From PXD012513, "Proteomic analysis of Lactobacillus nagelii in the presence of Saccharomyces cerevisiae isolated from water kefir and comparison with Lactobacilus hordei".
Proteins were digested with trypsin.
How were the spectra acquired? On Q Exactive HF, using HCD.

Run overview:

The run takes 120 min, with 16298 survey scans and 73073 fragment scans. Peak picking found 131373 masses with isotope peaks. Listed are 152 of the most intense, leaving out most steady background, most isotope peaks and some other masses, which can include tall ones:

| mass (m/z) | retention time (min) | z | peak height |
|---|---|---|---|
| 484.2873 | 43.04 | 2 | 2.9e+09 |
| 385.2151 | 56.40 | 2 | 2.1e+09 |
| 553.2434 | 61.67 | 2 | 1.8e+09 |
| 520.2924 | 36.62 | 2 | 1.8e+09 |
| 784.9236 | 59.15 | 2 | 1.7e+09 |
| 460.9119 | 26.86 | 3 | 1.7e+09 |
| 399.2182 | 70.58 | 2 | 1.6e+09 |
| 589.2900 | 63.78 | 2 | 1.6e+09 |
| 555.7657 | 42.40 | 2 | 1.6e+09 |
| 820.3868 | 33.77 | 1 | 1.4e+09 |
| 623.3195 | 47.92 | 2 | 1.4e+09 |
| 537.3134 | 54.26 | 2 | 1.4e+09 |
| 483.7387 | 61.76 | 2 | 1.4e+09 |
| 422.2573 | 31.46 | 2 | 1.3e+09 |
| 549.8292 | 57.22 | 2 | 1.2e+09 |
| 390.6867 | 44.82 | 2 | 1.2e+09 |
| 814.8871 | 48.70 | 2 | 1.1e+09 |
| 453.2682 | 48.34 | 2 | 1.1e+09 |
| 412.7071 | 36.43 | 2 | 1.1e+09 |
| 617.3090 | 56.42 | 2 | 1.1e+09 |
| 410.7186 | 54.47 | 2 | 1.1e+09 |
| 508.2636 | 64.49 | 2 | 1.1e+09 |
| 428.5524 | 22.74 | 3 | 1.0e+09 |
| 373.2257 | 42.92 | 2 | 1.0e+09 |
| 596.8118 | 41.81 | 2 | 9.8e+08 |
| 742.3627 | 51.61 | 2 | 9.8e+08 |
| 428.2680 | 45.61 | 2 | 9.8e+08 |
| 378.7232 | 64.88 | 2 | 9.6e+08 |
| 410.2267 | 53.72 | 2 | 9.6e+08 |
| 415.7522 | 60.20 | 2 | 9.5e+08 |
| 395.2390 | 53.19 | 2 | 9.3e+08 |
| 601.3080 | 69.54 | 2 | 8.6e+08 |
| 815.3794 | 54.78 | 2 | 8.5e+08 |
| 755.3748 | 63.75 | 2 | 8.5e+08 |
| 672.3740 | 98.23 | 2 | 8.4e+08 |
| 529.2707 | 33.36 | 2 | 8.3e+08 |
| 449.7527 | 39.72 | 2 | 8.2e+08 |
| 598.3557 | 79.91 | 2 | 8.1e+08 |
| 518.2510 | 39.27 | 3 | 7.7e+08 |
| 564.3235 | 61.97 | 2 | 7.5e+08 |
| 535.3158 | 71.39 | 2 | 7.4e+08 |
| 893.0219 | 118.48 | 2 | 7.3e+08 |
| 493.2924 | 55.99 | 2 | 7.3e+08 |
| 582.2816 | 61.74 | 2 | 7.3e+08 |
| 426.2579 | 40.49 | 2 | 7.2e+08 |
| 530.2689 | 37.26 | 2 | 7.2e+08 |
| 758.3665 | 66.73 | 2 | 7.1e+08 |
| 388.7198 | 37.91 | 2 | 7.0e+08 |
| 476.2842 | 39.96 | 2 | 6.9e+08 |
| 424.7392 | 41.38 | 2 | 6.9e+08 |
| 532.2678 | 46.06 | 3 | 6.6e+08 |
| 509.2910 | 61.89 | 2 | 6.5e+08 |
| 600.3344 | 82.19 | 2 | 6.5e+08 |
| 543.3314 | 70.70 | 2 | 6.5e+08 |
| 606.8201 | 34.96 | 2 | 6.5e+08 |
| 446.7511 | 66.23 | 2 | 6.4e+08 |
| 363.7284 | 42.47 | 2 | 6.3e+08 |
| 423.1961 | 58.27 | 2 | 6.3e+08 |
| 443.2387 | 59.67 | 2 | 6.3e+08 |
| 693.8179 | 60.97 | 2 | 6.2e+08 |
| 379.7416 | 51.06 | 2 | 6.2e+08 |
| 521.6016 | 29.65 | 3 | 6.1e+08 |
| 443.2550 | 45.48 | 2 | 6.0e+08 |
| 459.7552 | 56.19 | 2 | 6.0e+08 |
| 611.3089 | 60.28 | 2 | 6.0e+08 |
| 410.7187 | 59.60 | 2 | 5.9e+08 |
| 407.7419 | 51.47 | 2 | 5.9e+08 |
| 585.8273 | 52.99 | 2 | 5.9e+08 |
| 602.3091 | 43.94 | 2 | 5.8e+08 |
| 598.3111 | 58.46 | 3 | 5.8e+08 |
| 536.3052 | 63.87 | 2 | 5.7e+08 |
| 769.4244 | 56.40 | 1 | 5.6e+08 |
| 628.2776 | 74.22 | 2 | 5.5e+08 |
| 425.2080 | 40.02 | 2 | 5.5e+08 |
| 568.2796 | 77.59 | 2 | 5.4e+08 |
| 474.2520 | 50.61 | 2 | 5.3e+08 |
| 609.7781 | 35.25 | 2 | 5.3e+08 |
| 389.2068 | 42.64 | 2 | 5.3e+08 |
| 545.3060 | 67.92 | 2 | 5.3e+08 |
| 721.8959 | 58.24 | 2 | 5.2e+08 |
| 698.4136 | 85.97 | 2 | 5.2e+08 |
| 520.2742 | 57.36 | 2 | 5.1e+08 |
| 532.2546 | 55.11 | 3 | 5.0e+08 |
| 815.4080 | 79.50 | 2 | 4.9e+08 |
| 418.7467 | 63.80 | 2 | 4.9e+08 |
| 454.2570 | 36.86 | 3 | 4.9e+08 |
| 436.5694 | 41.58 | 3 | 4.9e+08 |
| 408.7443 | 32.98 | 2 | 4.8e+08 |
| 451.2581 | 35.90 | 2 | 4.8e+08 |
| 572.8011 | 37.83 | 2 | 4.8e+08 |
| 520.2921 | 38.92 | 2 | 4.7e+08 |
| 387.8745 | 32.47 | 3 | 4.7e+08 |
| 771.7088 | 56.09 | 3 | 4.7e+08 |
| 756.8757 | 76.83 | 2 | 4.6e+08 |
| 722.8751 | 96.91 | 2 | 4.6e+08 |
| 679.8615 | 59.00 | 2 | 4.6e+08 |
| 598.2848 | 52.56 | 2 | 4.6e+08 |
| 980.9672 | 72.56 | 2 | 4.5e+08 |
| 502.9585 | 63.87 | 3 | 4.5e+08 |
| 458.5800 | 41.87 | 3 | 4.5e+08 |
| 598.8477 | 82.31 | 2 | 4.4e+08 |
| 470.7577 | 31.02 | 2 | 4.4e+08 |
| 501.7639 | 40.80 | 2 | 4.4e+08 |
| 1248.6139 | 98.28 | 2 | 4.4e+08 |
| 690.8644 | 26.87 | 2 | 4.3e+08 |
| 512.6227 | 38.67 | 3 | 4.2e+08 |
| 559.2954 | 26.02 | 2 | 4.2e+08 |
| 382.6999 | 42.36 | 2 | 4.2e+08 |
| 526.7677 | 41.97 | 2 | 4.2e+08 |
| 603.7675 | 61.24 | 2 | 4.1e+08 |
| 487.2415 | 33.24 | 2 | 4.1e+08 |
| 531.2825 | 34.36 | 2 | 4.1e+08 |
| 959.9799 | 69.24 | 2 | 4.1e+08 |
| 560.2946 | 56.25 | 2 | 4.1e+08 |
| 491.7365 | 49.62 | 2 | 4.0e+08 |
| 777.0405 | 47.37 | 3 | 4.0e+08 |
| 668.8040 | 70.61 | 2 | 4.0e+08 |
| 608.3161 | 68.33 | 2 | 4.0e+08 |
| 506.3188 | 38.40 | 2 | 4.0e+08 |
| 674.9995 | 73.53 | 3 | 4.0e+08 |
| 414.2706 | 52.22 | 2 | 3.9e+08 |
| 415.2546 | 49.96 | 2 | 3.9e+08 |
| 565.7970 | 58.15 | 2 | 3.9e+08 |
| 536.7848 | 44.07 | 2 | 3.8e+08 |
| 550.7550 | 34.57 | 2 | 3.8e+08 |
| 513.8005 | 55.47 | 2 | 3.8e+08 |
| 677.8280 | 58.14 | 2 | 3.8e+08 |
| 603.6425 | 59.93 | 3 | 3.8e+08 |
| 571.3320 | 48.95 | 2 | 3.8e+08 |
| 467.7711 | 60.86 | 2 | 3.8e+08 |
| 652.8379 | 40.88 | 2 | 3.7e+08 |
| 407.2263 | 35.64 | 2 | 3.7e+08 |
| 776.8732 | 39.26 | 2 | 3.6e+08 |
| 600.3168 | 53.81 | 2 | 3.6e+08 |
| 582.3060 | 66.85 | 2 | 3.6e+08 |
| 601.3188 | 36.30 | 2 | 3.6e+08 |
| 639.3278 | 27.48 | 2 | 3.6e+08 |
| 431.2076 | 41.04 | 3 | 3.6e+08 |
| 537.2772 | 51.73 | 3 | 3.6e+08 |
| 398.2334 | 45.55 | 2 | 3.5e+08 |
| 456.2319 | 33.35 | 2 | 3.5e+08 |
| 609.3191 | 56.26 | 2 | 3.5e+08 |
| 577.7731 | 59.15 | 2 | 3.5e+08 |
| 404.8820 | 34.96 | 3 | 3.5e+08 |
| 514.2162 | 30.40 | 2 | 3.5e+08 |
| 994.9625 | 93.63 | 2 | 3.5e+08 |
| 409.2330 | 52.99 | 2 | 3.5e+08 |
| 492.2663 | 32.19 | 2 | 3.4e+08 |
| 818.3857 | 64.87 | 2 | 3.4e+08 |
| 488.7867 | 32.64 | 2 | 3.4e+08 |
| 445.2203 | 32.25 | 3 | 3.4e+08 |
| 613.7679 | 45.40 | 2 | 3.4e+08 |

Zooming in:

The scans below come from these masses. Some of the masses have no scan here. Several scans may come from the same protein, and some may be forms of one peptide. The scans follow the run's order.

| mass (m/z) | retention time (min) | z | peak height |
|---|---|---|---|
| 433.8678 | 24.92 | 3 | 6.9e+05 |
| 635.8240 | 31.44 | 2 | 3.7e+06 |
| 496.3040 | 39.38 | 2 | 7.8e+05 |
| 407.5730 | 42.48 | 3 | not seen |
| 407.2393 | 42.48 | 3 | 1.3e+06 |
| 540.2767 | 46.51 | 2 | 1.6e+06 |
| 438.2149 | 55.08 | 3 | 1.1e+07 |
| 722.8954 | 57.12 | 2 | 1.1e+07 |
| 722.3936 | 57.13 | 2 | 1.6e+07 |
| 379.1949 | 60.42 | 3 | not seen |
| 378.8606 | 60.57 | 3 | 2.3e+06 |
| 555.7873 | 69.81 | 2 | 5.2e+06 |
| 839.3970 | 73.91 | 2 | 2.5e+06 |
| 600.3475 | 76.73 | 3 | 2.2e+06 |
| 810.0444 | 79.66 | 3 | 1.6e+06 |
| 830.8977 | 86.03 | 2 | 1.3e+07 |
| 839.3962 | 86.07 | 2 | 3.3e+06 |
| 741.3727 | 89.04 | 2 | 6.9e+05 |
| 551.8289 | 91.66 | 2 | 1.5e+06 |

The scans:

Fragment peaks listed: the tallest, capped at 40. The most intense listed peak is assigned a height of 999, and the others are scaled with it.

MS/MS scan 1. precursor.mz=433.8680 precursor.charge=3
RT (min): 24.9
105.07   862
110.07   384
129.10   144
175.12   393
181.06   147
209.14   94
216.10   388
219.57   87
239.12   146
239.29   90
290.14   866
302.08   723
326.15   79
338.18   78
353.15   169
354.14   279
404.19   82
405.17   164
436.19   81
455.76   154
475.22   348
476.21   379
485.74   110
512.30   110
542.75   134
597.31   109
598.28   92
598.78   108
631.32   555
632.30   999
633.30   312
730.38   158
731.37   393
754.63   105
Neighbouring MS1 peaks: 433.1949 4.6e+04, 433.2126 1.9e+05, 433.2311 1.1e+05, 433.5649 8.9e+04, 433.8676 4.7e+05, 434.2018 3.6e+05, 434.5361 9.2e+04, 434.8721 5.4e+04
Possible sequences: unassigned

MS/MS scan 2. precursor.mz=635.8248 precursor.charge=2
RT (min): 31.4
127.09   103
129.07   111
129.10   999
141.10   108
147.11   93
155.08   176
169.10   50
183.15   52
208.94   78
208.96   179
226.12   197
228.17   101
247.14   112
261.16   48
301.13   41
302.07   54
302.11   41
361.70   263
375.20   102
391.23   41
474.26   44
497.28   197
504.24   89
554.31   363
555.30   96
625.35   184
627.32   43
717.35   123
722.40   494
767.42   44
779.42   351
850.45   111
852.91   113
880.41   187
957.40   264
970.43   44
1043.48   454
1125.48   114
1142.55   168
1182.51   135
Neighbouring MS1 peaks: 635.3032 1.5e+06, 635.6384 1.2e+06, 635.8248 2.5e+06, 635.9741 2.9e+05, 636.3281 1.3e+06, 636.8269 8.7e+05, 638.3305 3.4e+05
Possible sequences:
- KVYYNVENNK: 99%
From: tRNA pseudouridine synthase A (truA, A0A3Q8CJM2, Liquorilactobacillus hordei)
Marked peaks: 129.10 y1-H2O | 147.11 y1 | 228.17 b2 | 261.16 y2 | 375.20 y3 | 391.23 b3 | 504.24 y4 | 627.32 precursor-NH3++ | 717.35 y6 | 767.42 b6 | 880.41 y7 | 1043.48 y8 | 1142.55 y9

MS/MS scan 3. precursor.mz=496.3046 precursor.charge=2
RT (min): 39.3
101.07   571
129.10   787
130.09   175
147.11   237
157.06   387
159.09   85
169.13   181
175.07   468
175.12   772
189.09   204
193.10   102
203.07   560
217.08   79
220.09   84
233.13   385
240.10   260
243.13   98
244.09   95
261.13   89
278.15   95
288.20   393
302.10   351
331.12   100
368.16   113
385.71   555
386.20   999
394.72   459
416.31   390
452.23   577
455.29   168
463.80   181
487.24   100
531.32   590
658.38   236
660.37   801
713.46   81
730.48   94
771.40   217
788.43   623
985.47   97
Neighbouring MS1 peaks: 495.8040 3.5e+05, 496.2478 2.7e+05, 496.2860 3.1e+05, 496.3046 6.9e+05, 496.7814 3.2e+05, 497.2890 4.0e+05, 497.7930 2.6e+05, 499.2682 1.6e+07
Possible sequences: unassigned

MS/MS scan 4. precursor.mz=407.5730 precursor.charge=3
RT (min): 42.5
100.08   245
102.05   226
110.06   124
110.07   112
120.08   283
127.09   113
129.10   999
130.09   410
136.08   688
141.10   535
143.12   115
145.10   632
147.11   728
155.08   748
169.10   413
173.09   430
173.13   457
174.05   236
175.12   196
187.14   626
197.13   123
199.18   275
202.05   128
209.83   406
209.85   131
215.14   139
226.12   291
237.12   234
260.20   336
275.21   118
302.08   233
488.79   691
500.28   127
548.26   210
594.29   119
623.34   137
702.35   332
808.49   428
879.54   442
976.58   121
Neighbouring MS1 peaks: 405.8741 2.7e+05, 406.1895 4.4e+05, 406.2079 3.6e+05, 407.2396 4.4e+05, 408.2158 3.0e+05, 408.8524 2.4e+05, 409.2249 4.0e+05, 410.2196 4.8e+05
Possible sequences:
- ATAPASGLYLKK picked at isotope +1: 99%
From: tRNA pseudouridine synthase A (truA, A0A3Q8CJM2, Liquorilactobacillus hordei)
Marked peaks: 129.10 y1-H2O | 130.09 y1-NH3 | 136.08 imm Y | 141.10 int(AP-CO) | 145.10 a2 | 147.11 y1 | 155.08 b2-H2O | 169.10 int(AP) | 173.09 b2 | 226.12 b3-H2O | 275.21 y2 | 488.79 y9++ | 808.49 y7 | 879.54 y8 | 976.58 y9

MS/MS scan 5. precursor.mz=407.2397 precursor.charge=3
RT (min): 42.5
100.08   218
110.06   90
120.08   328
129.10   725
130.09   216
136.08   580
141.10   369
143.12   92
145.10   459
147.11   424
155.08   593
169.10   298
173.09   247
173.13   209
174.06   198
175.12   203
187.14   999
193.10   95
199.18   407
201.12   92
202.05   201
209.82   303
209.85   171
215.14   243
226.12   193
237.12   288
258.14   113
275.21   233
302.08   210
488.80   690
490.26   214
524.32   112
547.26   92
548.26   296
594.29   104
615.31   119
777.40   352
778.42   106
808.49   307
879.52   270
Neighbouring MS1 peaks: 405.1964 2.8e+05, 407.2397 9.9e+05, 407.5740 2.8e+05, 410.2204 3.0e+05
Possible sequences:
- ATAPASGLYLKK: 99%
From: tRNA pseudouridine synthase A (truA, A0A3Q8CJM2, Liquorilactobacillus hordei)
Marked peaks: 129.10 y1-H2O | 130.09 y1-NH3 | 136.08 imm Y | 145.10 a2 | 147.11 y1 | 155.08 b2-H2O | 173.09 b2 | 226.12 b3-H2O | 258.14 int(SGL) | 275.21 y2 | 488.80 y9++ | 524.32 y10++ | 808.49 y7 | 879.52 y8

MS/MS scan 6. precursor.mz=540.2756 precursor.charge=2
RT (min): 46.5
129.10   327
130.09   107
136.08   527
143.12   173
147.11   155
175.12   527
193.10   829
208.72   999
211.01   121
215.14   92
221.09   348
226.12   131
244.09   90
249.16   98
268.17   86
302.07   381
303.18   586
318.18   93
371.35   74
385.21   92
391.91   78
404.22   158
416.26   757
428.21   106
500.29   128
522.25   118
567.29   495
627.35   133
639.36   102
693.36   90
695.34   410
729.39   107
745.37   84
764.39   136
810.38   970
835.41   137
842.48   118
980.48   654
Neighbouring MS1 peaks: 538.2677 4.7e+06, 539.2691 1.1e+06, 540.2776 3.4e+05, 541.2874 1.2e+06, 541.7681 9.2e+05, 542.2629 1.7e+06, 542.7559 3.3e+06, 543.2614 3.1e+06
Possible sequences:
- VGIDQYTQR: 99%
From: CAP-associated domain-containing protein (BSQ49_07330, A0A3Q8CXR0, Liquorilactobacillus hordei)
Marked peaks: 129.10 a2 | 136.08 imm Y | 175.12 y1 | 244.09 int(DQ) | 303.18 y2 | 385.21 b4 | 404.22 y3 | 567.29 y4 | 695.34 y5 | 810.38 y6 | 980.48 y8

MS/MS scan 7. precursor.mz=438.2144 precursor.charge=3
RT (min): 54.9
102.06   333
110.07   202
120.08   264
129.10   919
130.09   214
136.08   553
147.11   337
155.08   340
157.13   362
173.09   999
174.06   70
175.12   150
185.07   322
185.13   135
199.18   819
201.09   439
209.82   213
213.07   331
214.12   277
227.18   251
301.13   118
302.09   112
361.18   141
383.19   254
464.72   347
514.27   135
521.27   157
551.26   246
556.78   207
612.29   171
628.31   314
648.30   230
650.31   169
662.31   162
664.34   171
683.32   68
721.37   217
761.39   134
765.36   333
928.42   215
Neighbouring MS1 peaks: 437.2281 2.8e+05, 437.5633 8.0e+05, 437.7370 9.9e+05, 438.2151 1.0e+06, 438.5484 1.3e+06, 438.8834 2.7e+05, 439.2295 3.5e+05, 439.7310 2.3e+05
Possible sequences:
- AEALYHNYGFK: 99%
From: GNAT family N-acetyltransferase (BSQ49_03205, A0A3Q8CAM3, Liquorilactobacillus hordei)
Marked peaks: 102.06 imm E | 110.07 imm H | 120.08 imm F | 129.10 y1-H2O | 130.09 y1-NH3 | 136.08 imm Y | 147.11 y1 | 157.13 int(AL-CO) | 173.09 a2 | 185.13 int(AL) | 201.09 b2 | 301.13 int(YH) | 383.19 y6++ | 464.72 y7++ | 514.27 y4 | 521.27 y8++ | 556.78 y9++ | 612.29 y10-H2O++ | 628.31 y5 | 765.36 y6

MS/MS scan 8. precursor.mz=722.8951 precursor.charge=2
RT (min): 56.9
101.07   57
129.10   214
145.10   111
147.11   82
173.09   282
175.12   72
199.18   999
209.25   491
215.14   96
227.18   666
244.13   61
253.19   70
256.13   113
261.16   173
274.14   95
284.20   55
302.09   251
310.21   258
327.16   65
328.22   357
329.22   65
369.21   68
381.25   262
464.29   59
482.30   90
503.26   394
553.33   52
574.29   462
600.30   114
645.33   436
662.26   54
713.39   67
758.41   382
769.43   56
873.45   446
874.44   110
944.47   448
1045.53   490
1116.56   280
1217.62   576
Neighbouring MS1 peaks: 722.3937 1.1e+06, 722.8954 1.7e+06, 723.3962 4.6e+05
Possible sequences:
- LLTATADLAANQNK picked at isotope +1: 99%
From: GNAT family N-acetyltransferase (BSQ49_03205, A0A3Q8CAM3, Liquorilactobacillus hordei)
Marked peaks: 101.07 imm Q | 129.10 y1-H2O | 145.10 int(TA-CO) | 147.11 y1 | 173.09 int(TA) | 199.18 a2 | 215.14 int(LT) | 227.18 b2 | 244.13 y2-NH3 | 256.13 int(TAT-H2O) | 261.16 y2 | 274.14 int(TAT) | 310.21 b3-H2O | 328.22 b3 | 381.25 b4-H2O | 482.30 b5-H2O | 503.26 y4 | 553.33 b6-H2O | 574.29 y5 | 600.30 y12-H2O++ | 645.33 y6 | 713.39 precursor-H2O++ | 758.41 y7 | 873.45 y8 | 944.47 y9 | 1045.53 y10 | 1116.56 y11 | 1217.62 y12

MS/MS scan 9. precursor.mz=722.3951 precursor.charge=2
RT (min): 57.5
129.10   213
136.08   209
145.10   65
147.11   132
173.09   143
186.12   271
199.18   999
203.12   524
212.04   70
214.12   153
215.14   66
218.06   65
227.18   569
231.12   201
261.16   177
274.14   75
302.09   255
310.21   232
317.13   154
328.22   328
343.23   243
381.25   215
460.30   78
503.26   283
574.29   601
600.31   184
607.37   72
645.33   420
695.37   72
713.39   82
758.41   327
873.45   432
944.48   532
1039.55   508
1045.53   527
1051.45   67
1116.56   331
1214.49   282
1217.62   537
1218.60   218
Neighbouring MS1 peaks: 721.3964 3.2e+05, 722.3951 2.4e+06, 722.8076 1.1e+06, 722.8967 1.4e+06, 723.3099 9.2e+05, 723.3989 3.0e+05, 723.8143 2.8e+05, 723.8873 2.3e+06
Possible sequences:
- LLTATADLAANQNK: 99%
From: GNAT family N-acetyltransferase (BSQ49_03205, A0A3Q8CAM3, Liquorilactobacillus hordei)
Marked peaks: 129.10 y1-H2O | 145.10 int(TA-CO) | 147.11 y1 | 173.09 int(TA) | 199.18 a2 | 215.14 int(LT) | 227.18 b2 | 261.16 y2 | 274.14 int(TAT) | 310.21 b3-H2O | 328.22 b3 | 381.25 b4-H2O | 503.26 y4 | 574.29 y5 | 600.31 y12-H2O++ | 645.33 y6 | 713.39 precursor-H2O++ | 758.41 y7 | 873.45 y8 | 944.48 y9 | 1045.53 y10 | 1116.56 y11 | 1217.62 y12

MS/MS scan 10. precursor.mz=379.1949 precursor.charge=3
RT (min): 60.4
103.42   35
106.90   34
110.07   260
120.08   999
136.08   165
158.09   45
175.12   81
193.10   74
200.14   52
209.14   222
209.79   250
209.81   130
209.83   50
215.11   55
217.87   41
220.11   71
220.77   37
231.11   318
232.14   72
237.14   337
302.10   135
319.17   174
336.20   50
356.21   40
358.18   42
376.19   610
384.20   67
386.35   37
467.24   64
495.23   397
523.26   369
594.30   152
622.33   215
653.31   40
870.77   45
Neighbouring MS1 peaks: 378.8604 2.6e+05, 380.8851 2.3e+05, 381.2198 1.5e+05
Possible sequences:
- EFVHVFGSGR picked at isotope +1: 99%
From: tRNA pseudouridine synthase A (truA, A0A3Q8CJM2, Liquorilactobacillus hordei)
Marked peaks: 110.07 imm H | 120.08 imm F | 158.09 y1-NH3 | 175.12 y1 | 209.14 int(VH-CO) | 215.11 y2-NH3 | 232.14 y2 | 237.14 int(VH) | 319.17 y3 | 358.18 b3-H2O | 384.20 int(FVH) | 495.23 b4-H2O | 523.26 y5 | 594.30 b5-H2O | 622.33 y6

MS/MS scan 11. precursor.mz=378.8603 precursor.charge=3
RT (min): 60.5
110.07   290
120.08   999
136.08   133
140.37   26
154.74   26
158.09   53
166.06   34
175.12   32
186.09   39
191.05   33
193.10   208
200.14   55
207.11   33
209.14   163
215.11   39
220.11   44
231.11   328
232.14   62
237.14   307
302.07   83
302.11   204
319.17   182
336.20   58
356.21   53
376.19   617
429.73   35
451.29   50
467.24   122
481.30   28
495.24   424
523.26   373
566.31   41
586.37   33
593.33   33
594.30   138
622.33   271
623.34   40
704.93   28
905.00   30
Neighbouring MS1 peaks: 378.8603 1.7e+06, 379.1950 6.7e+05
Possible sequences:
- EFVHVFGSGR: 99%
From: tRNA pseudouridine synthase A (truA, A0A3Q8CJM2, Liquorilactobacillus hordei)
Marked peaks: 110.07 imm H | 120.08 imm F | 158.09 y1-NH3 | 175.12 y1 | 209.14 int(VH-CO) | 215.11 y2-NH3 | 232.14 y2 | 237.14 int(VH) | 319.17 y3 | 336.20 int(VHV) | 429.73 y8++ | 495.24 b4-H2O | 523.26 y5 | 594.30 b5-H2O | 622.33 y6

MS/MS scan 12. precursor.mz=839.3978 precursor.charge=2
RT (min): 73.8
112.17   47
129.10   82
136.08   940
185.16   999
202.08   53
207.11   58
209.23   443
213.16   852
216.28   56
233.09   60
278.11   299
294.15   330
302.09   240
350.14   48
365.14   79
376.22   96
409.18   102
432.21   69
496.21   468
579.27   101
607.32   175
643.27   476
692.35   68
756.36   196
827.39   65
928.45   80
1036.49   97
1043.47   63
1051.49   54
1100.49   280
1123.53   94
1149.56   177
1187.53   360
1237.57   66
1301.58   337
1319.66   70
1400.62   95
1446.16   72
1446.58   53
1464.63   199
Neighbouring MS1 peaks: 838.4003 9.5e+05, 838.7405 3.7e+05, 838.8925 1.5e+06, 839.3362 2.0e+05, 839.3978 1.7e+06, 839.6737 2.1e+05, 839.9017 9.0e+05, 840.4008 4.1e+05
Possible sequences:
- VLYNSGDTALFSDM[Oxidation]K picked at isotope +1: 99%
From: UPF0173 metal-dependent hydrolase BSQ49_03660 (BSQ49_03660, A0A3Q8CK01, Liquorilactobacillus hordei)
Marked peaks: 129.10 y1-H2O | 136.08 imm Y | 185.16 a2 | 202.08 int(NS) | 213.16 b2 | 278.11 int(YN) | 294.15 y2 | 350.14 int(FSD) | 365.14 int(YNS) | 376.22 b3 | 409.18 y3 | 432.21 y4-CH4SO | 496.21 y4 | 643.27 y5 | 756.36 y6 | 827.39 y7 | 928.45 y8 | 1036.49 y10-CH4SO | 1043.47 y9 | 1100.49 y10 | 1123.53 y11-CH4SO | 1187.53 y11 | 1237.57 y12-CH4SO | 1301.58 y12 | 1464.63 y13

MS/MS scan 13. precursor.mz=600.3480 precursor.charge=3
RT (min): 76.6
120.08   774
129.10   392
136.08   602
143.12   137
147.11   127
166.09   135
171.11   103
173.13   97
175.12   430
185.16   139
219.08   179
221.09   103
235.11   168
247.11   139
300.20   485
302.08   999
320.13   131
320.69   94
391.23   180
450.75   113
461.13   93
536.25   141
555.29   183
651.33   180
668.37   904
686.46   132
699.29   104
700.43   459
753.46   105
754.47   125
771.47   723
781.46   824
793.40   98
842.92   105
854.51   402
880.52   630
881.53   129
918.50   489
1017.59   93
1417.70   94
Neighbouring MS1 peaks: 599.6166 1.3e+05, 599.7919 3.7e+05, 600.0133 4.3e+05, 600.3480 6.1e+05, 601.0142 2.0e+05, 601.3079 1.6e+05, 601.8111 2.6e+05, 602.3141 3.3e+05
Possible sequences: unidentified

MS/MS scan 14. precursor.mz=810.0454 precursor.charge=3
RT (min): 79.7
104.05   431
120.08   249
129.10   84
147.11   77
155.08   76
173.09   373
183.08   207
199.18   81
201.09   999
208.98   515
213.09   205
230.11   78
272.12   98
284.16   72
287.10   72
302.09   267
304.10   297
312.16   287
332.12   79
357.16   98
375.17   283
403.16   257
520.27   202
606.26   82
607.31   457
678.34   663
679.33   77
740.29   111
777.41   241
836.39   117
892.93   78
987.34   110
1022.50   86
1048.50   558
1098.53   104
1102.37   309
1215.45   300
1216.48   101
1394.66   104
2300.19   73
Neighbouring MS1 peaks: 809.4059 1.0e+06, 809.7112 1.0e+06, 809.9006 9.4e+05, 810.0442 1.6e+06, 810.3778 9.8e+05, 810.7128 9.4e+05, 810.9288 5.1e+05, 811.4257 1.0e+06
Possible sequences:
- EAMPDVIGTHDYSSFVASGSQTK picked at isotope +1: 90%
From: tRNA pseudouridine synthase A (truA, A0A3Q8CJM2, Liquorilactobacillus hordei)
Marked peaks: 104.05 imm M | 120.08 imm F | 129.10 y1-H2O | 147.11 y1 | 173.09 a2 | 183.08 b2-H2O | 201.09 b2 | 213.09 int(PD) | 230.11 int(QT) | 312.16 int(PDV) | 332.12 b3 | 520.27 y5 | 607.31 y6 | 678.34 y7 | 777.41 y8 | 836.39 y16++ | 892.93 y17++ | 1048.50 y20++ | 1098.53 y11

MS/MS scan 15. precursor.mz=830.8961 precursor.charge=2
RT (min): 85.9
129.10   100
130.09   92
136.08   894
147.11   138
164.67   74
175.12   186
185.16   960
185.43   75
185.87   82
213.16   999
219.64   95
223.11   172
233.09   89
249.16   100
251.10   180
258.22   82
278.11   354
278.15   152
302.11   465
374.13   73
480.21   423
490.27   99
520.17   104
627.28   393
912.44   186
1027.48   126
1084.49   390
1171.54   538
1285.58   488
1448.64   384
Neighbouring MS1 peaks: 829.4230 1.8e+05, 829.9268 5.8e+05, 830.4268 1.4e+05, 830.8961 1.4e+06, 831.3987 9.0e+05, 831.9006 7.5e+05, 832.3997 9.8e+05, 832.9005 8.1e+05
Possible sequences:
- VLYNSGDTALFSDMK: 99%
From: UPF0173 metal-dependent hydrolase BSQ49_03660 (BSQ49_03660, A0A3Q8CK01, Liquorilactobacillus hordei)
Marked peaks: 129.10 y1-H2O | 130.09 y1-NH3 | 136.08 imm Y | 147.11 y1 | 185.16 a2 | 213.16 b2 | 278.11 int(YN) | 278.15 y2 | 374.13 int(NSGD) | 480.21 y4 | 490.27 b4 | 627.28 y5 | 912.44 y8 | 1027.48 y9 | 1084.49 y10 | 1171.54 y11 | 1285.58 y12 | 1448.64 y13

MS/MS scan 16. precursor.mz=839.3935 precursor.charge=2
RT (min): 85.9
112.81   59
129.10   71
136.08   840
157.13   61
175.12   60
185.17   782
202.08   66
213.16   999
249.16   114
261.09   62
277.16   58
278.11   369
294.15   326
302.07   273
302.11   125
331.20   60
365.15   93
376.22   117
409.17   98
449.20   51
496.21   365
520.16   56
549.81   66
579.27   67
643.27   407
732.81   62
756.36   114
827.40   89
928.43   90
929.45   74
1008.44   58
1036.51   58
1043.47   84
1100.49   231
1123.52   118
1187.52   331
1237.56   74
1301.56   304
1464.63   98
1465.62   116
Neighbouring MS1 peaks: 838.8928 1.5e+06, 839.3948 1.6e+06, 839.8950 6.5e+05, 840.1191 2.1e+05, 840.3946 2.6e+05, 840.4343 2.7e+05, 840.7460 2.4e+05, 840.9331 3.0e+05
Possible sequences:
- VLYNSGDTALFSDM[Oxidation]K picked at isotope +1: 99%
From: UPF0173 metal-dependent hydrolase BSQ49_03660 (BSQ49_03660, A0A3Q8CK01, Liquorilactobacillus hordei)
Marked peaks: 129.10 y1-H2O | 136.08 imm Y | 185.17 a2 | 202.08 int(NS) | 213.16 b2 | 249.16 int(LY-CO) | 277.16 int(LY) | 278.11 int(YN) | 294.15 y2 | 365.15 int(YNS) | 376.22 b3 | 409.17 y3 | 496.21 y4 | 643.27 y5 | 756.36 y6 | 827.40 y7 | 928.43 y8 | 1043.47 y9 | 1100.49 y10 | 1123.52 y11-CH4SO | 1187.52 y11 | 1237.56 y12-CH4SO | 1301.56 y12 | 1464.63 y13 | 1465.62 y13 isotope

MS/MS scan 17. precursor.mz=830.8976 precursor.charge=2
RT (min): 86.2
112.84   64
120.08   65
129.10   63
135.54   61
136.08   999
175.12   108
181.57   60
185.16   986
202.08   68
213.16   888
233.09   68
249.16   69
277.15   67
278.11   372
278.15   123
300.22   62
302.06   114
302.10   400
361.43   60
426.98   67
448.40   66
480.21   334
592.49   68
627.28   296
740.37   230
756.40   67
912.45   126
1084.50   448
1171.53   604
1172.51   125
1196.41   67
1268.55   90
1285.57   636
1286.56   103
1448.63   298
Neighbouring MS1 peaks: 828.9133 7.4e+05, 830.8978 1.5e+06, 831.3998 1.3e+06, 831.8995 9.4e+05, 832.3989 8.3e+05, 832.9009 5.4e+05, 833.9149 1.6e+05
The same precursor as scan 15 and at about the same time. Recurring here: scan 15's y2, y4, y5, y8, y10, y11, y12 and y13.
Possible sequences:
- VLYNSGDTALFSDMK: 99%
From: UPF0173 metal-dependent hydrolase BSQ49_03660 (BSQ49_03660, A0A3Q8CK01, Liquorilactobacillus hordei)
Marked peaks: 120.08 imm F | 129.10 y1-H2O | 136.08 imm Y | 185.16 a2 | 202.08 int(NS) | 213.16 b2 | 249.16 int(LY-CO) | 277.15 int(LY) | 278.11 int(YN) | 278.15 y2 | 480.21 y4 | 627.28 y5 | 912.45 y8 | 1084.50 y10 | 1171.53 y11 | 1268.55 y12-NH3 | 1285.57 y12 | 1448.63 y13

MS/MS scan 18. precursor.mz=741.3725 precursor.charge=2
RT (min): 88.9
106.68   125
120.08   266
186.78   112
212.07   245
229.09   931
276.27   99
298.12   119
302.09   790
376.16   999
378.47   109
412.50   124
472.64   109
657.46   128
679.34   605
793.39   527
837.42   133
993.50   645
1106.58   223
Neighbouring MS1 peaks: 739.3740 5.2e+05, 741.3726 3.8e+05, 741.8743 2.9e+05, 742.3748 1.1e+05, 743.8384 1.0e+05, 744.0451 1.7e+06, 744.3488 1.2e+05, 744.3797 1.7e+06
Possible sequences:
- NNFLSLNPSNFSK: 90%
From: CAP-associated domain-containing protein (BSQ49_07330, A0A3Q8CXR0, Liquorilactobacillus hordei)
Marked peaks: 120.08 imm F | 212.07 b2-NH3 | 229.09 b2 | 376.16 b3 | 679.34 y6 | 793.39 y7 | 993.50 y9 | 1106.58 y10

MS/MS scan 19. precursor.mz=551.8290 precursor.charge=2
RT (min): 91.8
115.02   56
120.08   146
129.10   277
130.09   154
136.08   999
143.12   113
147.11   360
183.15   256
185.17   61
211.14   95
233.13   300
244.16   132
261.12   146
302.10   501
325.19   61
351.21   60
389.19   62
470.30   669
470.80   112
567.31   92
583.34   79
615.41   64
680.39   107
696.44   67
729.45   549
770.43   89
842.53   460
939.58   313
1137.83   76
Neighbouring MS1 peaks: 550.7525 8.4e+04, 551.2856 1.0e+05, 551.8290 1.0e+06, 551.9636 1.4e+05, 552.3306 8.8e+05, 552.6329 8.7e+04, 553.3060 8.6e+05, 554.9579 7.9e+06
Possible sequences:
- YPLNIELIK: 99%
From: tRNA pseudouridine synthase A (truA, A0A3Q8CJM2, Liquorilactobacillus hordei)
Marked peaks: 129.10 y1-H2O | 130.09 y1-NH3 | 136.08 imm Y | 147.11 y1 | 183.15 int(PL-CO) | 211.14 int(PL) | 233.13 a2 | 261.12 b2 | 325.19 int(PLN) | 470.30 y8++ | 567.31 int(PLNIE) | 615.41 y5 | 680.39 int(PLNIEL) | 729.45 y6 | 842.53 y7 | 939.58 y8

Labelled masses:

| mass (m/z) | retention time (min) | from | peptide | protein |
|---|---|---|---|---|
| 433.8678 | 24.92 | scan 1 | no label | - |
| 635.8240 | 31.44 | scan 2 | KVYYNVENNK | truA |
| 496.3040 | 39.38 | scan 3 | no label | - |
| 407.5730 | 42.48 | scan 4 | ATAPASGLYLKK picked at isotope +1 | truA |
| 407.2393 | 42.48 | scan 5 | ATAPASGLYLKK | truA |
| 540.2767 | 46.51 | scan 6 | VGIDQYTQR | CAP-associated domain-containing protein (A0A3Q8CXR0) |
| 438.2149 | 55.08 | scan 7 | AEALYHNYGFK | GNAT family N-acetyltransferase (A0A3Q8CAM3) |
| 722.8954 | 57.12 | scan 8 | LLTATADLAANQNK picked at isotope +1 | GNAT family N-acetyltransferase (A0A3Q8CAM3) |
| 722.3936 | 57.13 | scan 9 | LLTATADLAANQNK | GNAT family N-acetyltransferase (A0A3Q8CAM3) |
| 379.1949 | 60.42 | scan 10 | EFVHVFGSGR picked at isotope +1 | truA |
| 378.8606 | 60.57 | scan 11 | EFVHVFGSGR | truA |
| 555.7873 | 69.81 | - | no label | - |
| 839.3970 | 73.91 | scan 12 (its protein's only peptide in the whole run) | VLYNSGDTALFSDM[Oxidation]K picked at isotope +1 | UPF0173 metal-dependent hydrolase BSQ49_03660 (A0A3Q8CK01) (rests on one peptide) |
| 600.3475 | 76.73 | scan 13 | no label | - |
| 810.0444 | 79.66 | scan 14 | EAMPDVIGTHDYSSFVASGSQTK picked at isotope +1 | truA |
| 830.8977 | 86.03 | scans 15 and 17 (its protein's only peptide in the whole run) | VLYNSGDTALFSDMK | UPF0173 metal-dependent hydrolase BSQ49_03660 (A0A3Q8CK01) (rests on one peptide) |
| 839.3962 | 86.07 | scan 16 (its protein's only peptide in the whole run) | VLYNSGDTALFSDM[Oxidation]K picked at isotope +1 | UPF0173 metal-dependent hydrolase BSQ49_03660 (A0A3Q8CK01) (rests on one peptide) |
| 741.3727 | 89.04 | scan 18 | NNFLSLNPSNFSK | CAP-associated domain-containing protein (A0A3Q8CXR0) |
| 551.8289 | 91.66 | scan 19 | YPLNIELIK | truA |

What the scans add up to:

- Scans 2, 4, 5, 10, 11, 14 and 19: 5 peptides of tRNA pseudouridine synthase A (truA, A0A3Q8CJM2, Liquorilactobacillus hordei). These scans cover residues 44-53, 136-167 and 235-255 of its 255 residues.
- Scans 6 and 18: 2 peptides of CAP-associated domain-containing protein (BSQ49_07330, A0A3Q8CXR0, Liquorilactobacillus hordei). These scans cover residues 109-117 and 302-314 of its 381 residues.
- Scans 7, 8 and 9: 2 peptides of GNAT family N-acetyltransferase (BSQ49_03205, A0A3Q8CAM3, Liquorilactobacillus hordei). These scans cover residues 132-145 and 159-169 of its 188 residues.